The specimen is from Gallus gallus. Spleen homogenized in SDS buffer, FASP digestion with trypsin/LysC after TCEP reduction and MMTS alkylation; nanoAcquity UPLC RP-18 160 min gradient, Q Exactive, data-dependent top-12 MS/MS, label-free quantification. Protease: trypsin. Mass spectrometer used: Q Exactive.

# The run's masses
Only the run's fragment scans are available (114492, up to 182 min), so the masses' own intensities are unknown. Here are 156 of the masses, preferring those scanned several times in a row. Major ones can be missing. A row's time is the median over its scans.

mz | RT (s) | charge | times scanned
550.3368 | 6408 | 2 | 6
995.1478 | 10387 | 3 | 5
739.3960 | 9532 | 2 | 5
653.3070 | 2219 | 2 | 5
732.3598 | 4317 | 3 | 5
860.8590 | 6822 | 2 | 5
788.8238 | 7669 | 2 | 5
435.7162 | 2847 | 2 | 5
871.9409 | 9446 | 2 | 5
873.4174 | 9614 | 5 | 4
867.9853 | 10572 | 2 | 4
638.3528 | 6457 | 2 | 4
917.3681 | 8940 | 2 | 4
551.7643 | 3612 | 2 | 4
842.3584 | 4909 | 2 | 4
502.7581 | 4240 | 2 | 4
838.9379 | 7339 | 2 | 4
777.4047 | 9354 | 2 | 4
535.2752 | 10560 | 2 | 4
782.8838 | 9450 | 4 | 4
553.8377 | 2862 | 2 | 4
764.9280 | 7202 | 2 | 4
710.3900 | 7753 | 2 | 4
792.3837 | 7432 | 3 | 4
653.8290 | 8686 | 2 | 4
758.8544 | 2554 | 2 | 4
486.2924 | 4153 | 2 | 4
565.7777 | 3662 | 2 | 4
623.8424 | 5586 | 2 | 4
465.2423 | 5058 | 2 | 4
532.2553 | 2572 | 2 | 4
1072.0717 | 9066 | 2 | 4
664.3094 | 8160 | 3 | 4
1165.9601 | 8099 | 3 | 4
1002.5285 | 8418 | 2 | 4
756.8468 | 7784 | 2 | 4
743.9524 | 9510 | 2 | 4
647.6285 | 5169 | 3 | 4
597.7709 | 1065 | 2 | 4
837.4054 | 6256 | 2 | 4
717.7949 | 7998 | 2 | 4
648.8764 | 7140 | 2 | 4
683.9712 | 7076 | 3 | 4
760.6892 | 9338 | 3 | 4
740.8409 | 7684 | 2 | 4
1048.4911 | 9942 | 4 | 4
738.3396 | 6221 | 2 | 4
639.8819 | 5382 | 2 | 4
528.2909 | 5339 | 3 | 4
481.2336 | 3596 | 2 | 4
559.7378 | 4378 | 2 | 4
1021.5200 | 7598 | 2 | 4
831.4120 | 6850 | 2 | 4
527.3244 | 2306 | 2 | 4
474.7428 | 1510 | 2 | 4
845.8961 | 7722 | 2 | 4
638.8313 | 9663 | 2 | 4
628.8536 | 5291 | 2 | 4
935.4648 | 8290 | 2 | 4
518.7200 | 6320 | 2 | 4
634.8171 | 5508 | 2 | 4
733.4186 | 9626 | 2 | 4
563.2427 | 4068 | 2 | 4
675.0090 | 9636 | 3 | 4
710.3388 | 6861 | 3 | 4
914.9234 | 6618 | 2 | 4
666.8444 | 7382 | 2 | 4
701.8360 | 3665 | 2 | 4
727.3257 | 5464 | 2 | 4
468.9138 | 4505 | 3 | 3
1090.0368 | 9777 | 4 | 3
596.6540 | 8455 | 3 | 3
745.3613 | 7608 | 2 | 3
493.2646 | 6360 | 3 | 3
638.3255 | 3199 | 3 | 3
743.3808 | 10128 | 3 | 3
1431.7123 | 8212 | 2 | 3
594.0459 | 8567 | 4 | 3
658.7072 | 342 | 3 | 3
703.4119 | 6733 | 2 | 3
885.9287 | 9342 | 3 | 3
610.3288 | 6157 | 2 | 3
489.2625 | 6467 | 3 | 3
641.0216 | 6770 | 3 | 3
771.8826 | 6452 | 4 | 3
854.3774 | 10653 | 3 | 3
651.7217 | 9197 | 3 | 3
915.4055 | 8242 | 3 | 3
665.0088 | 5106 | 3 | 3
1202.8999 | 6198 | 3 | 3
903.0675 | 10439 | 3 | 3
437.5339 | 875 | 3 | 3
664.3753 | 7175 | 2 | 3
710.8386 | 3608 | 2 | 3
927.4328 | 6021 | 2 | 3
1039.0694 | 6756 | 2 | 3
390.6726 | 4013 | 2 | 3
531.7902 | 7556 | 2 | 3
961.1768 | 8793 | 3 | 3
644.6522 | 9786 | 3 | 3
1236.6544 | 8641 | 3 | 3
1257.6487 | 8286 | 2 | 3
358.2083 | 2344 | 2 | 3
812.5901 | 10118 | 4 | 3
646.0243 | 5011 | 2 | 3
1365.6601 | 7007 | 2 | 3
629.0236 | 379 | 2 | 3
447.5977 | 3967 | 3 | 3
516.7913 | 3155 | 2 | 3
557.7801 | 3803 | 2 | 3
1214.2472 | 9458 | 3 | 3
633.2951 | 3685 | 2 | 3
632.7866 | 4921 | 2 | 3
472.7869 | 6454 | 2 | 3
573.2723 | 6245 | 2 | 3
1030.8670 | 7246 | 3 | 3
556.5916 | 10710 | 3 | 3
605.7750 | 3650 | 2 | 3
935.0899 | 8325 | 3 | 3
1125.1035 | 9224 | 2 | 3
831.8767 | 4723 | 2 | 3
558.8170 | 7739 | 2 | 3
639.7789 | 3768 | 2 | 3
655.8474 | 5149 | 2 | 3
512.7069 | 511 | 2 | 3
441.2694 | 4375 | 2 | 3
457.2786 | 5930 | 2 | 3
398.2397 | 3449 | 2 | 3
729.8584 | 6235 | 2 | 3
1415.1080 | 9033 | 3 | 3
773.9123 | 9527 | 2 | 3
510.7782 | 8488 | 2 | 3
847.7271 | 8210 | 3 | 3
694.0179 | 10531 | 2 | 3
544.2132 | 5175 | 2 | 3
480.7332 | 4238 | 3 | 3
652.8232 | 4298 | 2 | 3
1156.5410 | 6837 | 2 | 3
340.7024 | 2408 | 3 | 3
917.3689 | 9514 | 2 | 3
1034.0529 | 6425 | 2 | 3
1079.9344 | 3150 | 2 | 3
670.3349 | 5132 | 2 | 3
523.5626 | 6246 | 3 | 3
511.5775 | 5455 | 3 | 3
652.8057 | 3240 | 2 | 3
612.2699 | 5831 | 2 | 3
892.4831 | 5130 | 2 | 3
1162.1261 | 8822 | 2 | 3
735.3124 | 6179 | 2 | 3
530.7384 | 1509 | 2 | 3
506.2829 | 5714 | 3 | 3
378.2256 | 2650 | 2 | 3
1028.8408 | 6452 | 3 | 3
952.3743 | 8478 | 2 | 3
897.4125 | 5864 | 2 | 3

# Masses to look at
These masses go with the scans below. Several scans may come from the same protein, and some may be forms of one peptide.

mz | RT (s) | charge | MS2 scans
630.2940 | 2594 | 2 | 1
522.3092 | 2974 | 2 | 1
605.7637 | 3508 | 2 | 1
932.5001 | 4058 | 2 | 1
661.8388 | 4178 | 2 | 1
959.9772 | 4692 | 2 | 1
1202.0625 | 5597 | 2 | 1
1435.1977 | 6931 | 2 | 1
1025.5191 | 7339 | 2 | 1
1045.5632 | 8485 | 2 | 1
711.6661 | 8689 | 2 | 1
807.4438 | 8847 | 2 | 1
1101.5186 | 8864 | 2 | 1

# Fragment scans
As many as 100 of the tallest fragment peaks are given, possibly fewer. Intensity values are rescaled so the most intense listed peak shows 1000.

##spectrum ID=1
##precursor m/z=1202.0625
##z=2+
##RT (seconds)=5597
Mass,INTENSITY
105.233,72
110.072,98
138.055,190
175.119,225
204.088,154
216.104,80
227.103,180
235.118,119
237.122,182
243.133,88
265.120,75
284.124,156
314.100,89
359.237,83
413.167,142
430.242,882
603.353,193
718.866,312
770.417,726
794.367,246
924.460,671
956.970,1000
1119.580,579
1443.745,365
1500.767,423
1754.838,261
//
Fragment annotation: 956.970 y18(2+), 770.417 y7, 1119.580 y10, 1500.767 y14, 1443.745 y13, 175.119 y1, 227.103 int(PE), 284.124 int(PGE), 413.167 int(PGEE), 314.100 b3-H2O, 359.237 y3
Top candidate: DESGTPGEEGPQVFTTPEGQALR via the M+1 peak (confidence 90%)
Source protein: Diacylglycerol kinase (DGKA, A0A8V0ZZL0)

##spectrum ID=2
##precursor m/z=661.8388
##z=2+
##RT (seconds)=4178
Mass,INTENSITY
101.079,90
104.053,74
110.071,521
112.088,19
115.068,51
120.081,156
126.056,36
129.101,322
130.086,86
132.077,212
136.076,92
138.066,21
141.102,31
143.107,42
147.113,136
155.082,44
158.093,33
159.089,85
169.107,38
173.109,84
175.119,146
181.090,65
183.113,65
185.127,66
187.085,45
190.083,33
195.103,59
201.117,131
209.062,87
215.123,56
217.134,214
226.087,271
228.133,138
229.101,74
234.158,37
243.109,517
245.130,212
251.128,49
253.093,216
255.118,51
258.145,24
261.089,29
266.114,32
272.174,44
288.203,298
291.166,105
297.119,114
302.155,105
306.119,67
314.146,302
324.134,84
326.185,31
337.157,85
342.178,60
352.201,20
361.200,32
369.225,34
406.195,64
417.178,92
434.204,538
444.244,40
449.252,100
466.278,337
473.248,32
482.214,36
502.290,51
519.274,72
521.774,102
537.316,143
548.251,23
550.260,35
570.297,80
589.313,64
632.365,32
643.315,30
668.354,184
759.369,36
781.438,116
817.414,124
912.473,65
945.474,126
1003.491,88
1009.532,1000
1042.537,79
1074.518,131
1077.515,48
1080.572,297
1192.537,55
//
Fragment annotation: 1009.532 y9, 243.109 b2, 466.278 y4, 314.146 b3, 1080.572 y10, 668.354 y6, 175.119 y1, 537.316 y5, 781.438 y7, 297.119 b3-NH3, 449.252 y4-NH3, 104.053 M immonium, 912.473 y8, 272.174 y2, 369.225 y3, 158.093 y1-NH3, 352.201 y3-NH3, 112.088 R-NH3 immonium
Top candidate: NQAPMLMAPPPR (confidence 99%)
Source protein: Diacylglycerol kinase (DGKA, A0A8V0ZZL0)

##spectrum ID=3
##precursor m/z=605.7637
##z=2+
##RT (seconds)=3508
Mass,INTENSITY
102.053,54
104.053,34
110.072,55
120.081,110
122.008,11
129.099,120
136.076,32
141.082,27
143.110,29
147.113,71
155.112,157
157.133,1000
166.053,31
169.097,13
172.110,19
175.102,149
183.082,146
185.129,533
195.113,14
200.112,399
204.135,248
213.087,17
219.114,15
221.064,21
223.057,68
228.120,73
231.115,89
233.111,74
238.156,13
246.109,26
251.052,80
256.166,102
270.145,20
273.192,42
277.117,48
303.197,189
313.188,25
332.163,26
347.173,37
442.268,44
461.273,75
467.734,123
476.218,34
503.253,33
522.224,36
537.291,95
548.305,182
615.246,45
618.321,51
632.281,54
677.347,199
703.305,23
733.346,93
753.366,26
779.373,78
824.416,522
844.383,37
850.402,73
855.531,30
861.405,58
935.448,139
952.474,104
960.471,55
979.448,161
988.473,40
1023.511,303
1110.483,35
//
Fragment annotation: 733.346 y6, 251.052 b2, 223.057 a2, 861.405 y7, 960.471 y8, 618.321 y5, 844.383 y7-NH3
Top candidate: TC(+45.99)VQDLSDQR (confidence 90%)
Source protein: Diacylglycerol kinase (DGKA, A0A8V0ZZL0)

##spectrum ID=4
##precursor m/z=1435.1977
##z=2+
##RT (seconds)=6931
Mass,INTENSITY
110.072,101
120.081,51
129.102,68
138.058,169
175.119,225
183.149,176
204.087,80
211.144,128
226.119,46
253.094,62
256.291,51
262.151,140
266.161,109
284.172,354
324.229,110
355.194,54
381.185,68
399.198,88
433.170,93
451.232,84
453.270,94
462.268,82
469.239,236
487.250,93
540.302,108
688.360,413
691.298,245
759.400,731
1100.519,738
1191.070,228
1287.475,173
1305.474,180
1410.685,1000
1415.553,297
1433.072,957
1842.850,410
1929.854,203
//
Fragment annotation: 1410.685 y13, 1100.519 y10, 759.400 y7, 688.360 y6, 1842.850 y17, 469.239 b6-H2O, 175.119 y1, 183.149 int(PI-CO), 262.151 y2, 211.144 int(PI), 324.229 int(PII), 540.302 int(PIIES), 453.270 int(PIIE), 487.250 b6, 433.170 int(PYGD), 462.268 y4, 226.119 int(GAP)
Top candidate: SLGTGAPIIESPYGDPVNPEDAPESISR via the M+1 peak (confidence 90%)
Source protein: Cleavage stimulation factor subunit 2 (CSTF2, A0A8V0YX48)

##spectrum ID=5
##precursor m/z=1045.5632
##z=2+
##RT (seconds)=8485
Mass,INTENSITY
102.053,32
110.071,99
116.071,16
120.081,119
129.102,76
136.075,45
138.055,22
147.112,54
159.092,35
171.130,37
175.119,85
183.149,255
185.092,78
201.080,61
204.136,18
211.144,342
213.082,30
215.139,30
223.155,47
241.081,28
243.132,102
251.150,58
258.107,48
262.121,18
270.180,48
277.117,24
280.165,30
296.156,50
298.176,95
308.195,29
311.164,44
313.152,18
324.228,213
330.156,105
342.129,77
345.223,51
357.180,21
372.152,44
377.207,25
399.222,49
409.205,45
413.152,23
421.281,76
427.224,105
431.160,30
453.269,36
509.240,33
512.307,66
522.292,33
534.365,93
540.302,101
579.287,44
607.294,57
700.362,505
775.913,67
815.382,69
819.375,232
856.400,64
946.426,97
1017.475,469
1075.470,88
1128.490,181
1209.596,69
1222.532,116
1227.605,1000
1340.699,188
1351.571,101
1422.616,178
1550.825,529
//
Fragment annotation: 1227.605 y11, 1550.825 y14, 1017.475 y9, 211.144 int(PI), 183.149 int(PI-CO), 819.375 y7, 324.228 int(IPI), 1340.699 y12, 427.224 b4, 243.132 b2, 540.302 b5, 298.176 int(SPI), 534.365 int(PIPIL), 185.092 int(SP), 421.281 int(PIPI), 129.102 y1-H2O, 1209.596 y11-H2O, 775.913 y14(2+), 512.307 a5, 607.294 y5, 147.112 y1, 399.222 a4, 409.205 b4-H2O, 522.292 b5-H2O, 509.240 y9(2+), 280.165 int(SPI-H2O), 215.139 a2, 308.195 int(PIP), 377.207 y3
Top candidate: IESPIPILPLPTPDTETEK (confidence 99%)
Source protein: Septin (SEPTIN5, A0A8V1A040)

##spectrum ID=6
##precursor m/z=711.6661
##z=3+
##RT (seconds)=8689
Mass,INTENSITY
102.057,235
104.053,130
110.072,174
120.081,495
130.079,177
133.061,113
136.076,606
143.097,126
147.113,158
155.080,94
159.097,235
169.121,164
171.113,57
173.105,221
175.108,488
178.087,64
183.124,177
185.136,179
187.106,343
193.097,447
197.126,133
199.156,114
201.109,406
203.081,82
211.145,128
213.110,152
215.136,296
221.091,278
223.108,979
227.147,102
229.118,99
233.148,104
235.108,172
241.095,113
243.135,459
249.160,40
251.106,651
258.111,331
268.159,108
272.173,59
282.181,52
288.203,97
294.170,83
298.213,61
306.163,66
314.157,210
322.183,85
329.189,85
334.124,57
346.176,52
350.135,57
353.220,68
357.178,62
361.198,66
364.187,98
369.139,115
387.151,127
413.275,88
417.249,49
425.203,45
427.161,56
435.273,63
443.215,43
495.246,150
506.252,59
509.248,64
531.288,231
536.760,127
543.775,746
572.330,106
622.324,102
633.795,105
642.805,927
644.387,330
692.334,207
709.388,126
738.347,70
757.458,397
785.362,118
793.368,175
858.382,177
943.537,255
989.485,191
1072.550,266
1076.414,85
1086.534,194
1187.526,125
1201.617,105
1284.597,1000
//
Fragment annotation: 1284.597 y10, 223.108 a2, 642.805 y10(2+), 251.106 b2, 136.076 Y immonium, 120.081 F immonium, 692.334 y11(2+), 858.382 y6, 110.072 H immonium, 536.760 y8(2+), 387.151 int(EAAD), 709.388 y5, 1187.526 y9, 785.362 y13(2+), 572.330 y4, 633.795 y10-H2O(2+), 364.187 b3, 322.183 y2, 435.273 y3, 357.178 int(AADV), 346.176 b3-H2O
Top candidate: SYLEAADVPDTLC(+45.99)HHLFR (confidence 99%)
Source protein: Diacylglycerol kinase (DGKA, A0A8V0ZZL0)
Likely co-fragmented peptide: GYEEWLLNEIR (2+), giving 221.091 b2, 288.203 y2, 350.135 b3, 531.288 y4, 757.458 y6, 943.537 y7, 1201.617 y9

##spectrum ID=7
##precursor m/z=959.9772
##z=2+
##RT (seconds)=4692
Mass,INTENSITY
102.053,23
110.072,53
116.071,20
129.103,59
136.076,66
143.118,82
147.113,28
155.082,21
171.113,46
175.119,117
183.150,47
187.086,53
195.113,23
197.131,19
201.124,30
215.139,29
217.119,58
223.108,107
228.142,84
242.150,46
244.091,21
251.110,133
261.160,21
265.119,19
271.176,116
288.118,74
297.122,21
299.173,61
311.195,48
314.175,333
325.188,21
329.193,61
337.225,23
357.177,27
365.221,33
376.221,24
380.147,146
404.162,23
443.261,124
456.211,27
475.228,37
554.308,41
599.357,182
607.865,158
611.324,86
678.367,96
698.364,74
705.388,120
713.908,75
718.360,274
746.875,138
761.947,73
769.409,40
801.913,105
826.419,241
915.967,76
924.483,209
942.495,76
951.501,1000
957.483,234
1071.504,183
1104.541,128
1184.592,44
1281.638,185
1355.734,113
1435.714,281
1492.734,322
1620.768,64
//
Fragment annotation: 1492.734 y16, 1435.714 y15, 718.360 y15(2+), 826.419 y9, 1281.638 y13, 1071.504 y11, 746.875 y16(2+), 175.119 y1, 271.176 a4, 611.324 y6, 915.967 y20-NH3(2+), 698.364 y7, 1620.768 y17, 299.173 b4, 329.193 y3, 1184.592 y12, 554.308 y5, 769.409 y8, 365.221 int(PGPL), 325.188 int(PLN)
Top candidate: AGGIQGPGPLNMGASGPQGPR (confidence 99%)
Source protein: Cleavage stimulation factor subunit 2 (CSTF2, A0A8V0YX48)

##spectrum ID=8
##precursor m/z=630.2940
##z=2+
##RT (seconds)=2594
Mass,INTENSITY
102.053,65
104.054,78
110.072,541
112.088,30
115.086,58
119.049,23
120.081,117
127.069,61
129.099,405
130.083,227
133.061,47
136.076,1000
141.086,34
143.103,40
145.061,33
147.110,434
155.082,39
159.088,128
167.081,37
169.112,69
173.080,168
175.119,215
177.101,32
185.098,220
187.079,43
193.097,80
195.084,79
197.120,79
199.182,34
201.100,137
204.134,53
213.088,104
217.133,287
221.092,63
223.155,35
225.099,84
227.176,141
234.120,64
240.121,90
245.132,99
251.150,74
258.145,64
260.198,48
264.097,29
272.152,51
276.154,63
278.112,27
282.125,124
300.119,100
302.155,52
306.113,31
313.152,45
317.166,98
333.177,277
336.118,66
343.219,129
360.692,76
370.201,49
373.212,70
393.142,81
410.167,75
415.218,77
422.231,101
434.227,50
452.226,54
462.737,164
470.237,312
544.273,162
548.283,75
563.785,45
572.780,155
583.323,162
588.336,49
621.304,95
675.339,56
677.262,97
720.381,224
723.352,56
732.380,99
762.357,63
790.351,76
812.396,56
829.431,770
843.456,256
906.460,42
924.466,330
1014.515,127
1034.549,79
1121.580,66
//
Fragment annotation: no ion series assigned
Top candidate: unidentified

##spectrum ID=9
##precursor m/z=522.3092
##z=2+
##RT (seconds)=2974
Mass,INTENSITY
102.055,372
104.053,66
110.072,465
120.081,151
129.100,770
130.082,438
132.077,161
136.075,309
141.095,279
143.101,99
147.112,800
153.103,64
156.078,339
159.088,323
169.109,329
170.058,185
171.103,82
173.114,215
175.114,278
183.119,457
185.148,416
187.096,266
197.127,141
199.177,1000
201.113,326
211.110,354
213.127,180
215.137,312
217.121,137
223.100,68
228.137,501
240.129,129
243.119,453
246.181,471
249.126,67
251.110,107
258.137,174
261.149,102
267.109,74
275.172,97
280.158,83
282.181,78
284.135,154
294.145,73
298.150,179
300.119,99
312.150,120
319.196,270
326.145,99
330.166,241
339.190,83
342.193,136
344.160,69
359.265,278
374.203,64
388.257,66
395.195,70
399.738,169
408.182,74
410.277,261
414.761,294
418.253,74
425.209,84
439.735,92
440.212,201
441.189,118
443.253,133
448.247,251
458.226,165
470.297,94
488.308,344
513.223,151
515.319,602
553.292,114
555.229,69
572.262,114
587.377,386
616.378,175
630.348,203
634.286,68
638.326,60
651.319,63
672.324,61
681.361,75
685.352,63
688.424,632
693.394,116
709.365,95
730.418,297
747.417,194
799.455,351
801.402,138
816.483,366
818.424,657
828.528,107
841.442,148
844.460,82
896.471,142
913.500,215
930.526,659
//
Fragment annotation: 147.112 y1, 930.526 y8, 688.424 y6, 228.137 b2, 246.181 y2, 587.377 y5, 102.055 E immonium, 816.483 y7, 211.110 b2-NH3, 799.455 y7-NH3, 488.308 y4, 359.265 y3, 330.166 int(TVE), 913.500 y8-NH3, 440.212 b4-NH3, 399.738 y7-H2O(2+), 458.226 int(QTVE), 443.253 int(TVEI), 326.145 int(NQT-H2O), 470.297 y4-H2O, 344.160 int(NQT), 685.352 b6
Top candidate: INQTVEIVK (confidence 99%)
Source protein: Septin (SEPTIN5, A0A8V1A040)

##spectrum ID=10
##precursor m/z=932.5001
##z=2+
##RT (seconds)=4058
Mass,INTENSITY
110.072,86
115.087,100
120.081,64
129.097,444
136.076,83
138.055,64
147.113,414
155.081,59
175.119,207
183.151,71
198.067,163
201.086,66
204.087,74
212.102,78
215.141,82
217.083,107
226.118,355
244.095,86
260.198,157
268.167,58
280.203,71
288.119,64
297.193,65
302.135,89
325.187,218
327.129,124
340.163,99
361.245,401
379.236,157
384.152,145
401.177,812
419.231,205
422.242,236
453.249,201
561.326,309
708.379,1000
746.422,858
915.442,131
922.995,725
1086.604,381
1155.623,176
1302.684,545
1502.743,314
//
Fragment annotation: 708.379 b7, 922.995 prec-H2O(2+), 1302.684 b13, 147.113 y1, 361.245 y3, 1086.604 b11, 226.118 int(QP), 1502.743 b15, 561.326 y5, 1155.623 y11, 379.236 int(PPAI), 260.198 y2, 217.083 int(TD), 302.135 int(AET), 215.141 int(IT), 201.086 int(AE), 288.119 int(TDA)
Top candidate: RPPSAAQPPAITDAETLK via the M+1 peak (confidence 90%)
Source protein: Diacylglycerol kinase (DGKA, A0A8V0ZZL0)

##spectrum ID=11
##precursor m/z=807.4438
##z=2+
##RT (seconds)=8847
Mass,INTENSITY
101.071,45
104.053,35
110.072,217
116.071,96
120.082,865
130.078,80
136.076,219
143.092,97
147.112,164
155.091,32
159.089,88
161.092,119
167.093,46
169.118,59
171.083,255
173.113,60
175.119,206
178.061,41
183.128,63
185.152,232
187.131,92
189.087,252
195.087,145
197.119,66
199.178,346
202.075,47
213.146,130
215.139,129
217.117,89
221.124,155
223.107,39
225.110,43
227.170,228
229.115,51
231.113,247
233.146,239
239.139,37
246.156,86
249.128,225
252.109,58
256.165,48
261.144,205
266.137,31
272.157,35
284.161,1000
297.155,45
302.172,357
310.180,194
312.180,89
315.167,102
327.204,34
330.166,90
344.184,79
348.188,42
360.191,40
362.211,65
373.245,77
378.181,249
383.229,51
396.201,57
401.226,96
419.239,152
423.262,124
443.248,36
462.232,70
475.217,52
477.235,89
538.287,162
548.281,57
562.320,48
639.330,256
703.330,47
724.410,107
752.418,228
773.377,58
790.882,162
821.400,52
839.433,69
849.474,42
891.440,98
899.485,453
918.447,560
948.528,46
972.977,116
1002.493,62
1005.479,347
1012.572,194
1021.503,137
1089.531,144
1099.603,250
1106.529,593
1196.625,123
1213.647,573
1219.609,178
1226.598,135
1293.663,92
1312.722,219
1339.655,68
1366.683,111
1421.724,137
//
Fragment annotation: 284.161 b3-H2O, 120.082 F immonium, 1213.647 y10, 899.485 y7, 302.172 b3, 639.330 y5, 189.087 b2, 1099.603 y9, 752.418 y6, 1312.722 y11, 136.076 Y immonium, 310.180 y2, 1012.572 y8, 147.112 y1, 538.287 y4, 423.262 y3, 1196.625 y10-NH3, 161.092 a2, 315.167 int(NSL), 330.166 int(LTD), 477.235 int(FLTD), 462.232 int(NSLF), 383.229 b4-H2O, 297.155 int(NSL-H2O), 443.248 int(LTDL), 327.204 int(LVN)
Top candidate: STLVNSLFLTDLYK (confidence 99%)
Source protein: Septin (SEPTIN5, A0A8V1A040)

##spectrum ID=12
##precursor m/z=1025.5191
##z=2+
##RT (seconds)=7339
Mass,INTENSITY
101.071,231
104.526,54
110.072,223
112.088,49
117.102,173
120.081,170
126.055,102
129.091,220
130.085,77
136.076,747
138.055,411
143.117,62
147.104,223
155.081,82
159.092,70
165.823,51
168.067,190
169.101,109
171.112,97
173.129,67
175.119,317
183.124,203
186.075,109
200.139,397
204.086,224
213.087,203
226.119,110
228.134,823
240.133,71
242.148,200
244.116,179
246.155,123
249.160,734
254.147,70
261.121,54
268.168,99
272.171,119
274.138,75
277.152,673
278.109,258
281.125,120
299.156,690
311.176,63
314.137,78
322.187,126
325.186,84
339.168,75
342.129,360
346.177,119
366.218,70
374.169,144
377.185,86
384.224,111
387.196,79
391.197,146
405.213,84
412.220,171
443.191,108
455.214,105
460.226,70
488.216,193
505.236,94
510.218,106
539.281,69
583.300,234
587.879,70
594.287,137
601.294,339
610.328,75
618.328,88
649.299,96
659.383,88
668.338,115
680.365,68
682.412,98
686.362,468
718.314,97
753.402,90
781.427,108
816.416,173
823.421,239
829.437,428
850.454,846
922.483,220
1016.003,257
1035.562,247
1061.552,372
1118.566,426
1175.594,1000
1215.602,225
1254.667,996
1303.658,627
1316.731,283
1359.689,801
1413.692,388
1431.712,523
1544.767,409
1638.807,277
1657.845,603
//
Fragment annotation: 1175.594 y11, 850.454 y7, 228.134 b2, 136.076 Y immonium, 1303.658 y12, 1431.712 y13, 1118.566 y10, 200.139 a2, 1061.552 y9, 601.294 b5-NH3, 175.119 y1, 1016.003 prec-H2O(2+), 583.300 y4, 101.071 a1, 488.216 b4-NH3, 120.081 F immonium, 391.197 b3, 374.169 b3-NH3, 322.187 y2, 505.236 b4, 753.402 y6, 618.328 b5, 377.185 int(VYN), 112.088 R-NH3 immonium
Top candidate: QVYNLQQGGPNPGLNFFR via the M+1 peak (confidence 99%)
Source protein: Diacylglycerol kinase (DGKA, A0A8V0ZZL0)

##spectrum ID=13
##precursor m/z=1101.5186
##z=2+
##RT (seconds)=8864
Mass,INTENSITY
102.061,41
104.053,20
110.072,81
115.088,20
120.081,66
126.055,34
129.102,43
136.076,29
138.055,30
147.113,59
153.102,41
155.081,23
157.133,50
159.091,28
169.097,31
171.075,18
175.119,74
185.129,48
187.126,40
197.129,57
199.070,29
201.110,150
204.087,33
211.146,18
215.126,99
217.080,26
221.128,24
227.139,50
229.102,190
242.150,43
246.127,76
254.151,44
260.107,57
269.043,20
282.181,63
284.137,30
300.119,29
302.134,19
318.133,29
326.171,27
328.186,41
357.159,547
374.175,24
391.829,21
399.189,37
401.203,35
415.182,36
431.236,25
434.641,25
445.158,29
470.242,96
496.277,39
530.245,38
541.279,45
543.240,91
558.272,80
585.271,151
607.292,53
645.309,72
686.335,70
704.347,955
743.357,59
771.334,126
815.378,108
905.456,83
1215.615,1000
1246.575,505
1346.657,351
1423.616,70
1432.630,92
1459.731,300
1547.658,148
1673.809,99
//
Fragment annotation: 704.347 y6, 357.159 int(PMQ), 1246.575 y10, 585.271 int(PMQID), 1547.658 y13, 815.378 y7-NH3, 470.242 int(LPMQ), 1432.630 y12, 543.240 int(PWMQ), 686.335 y6-H2O, 282.181 b3, 147.113 y1, 607.292 y5, 157.133 a2, 185.129 b2, 541.279 b5, 129.102 y1-H2O, 415.182 int(PWM), 445.158 int(PPC(+45.99)T), 159.091 W immonium, 104.053 M immonium
Top candidate: ALPMQIDGEPWMQPPC(+45.99)TIK via the M+1 peak (confidence 99%)
Source protein: Diacylglycerol kinase (DGKA, A0A8V0ZZL0)

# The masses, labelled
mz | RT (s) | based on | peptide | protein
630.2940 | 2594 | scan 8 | unknown | -
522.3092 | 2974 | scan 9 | INQTVEIVK | SEPTIN5
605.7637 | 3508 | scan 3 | TC(+45.99)VQDLSDQR | DGKA
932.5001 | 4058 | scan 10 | RPPSAAQPPAITDAETLK via the M+1 peak | DGKA
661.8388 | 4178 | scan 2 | NQAPMLMAPPPR | DGKA
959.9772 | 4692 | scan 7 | AGGIQGPGPLNMGASGPQGPR | CSTF2
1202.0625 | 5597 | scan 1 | DESGTPGEEGPQVFTTPEGQALR via the M+1 peak | DGKA
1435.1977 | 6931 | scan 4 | SLGTGAPIIESPYGDPVNPEDAPESISR via the M+1 peak | CSTF2
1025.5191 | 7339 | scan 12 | QVYNLQQGGPNPGLNFFR via the M+1 peak | DGKA
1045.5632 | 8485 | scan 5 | IESPIPILPLPTPDTETEK | SEPTIN5
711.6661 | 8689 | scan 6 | SYLEAADVPDTLC(+45.99)HHLFR | DGKA
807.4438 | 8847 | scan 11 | STLVNSLFLTDLYK | SEPTIN5
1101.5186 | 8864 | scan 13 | ALPMQIDGEPWMQPPC(+45.99)TIK via the M+1 peak | DGKA

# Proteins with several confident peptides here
- Scans 1, 2, 3, 6, 10, 12 and 13: 7 peptides of Diacylglycerol kinase (DGKA, A0A8V0ZZL0). These scans cover residues 91-108, 377-399, 437-454, 655-682, 721-739 and 744-755 of its 769 residues.
- Scans 4 and 7: 2 peptides of Cleavage stimulation factor subunit 2 (CSTF2, A0A8V0YX48). These scans cover residues 103-130 and 490-510 of its 593 residues.
- Scans 5, 9 and 11: 3 peptides of Septin (SEPTIN5, A0A8V1A040). These scans cover residues 70-83, 94-102 and 337-355 of its 381 residues.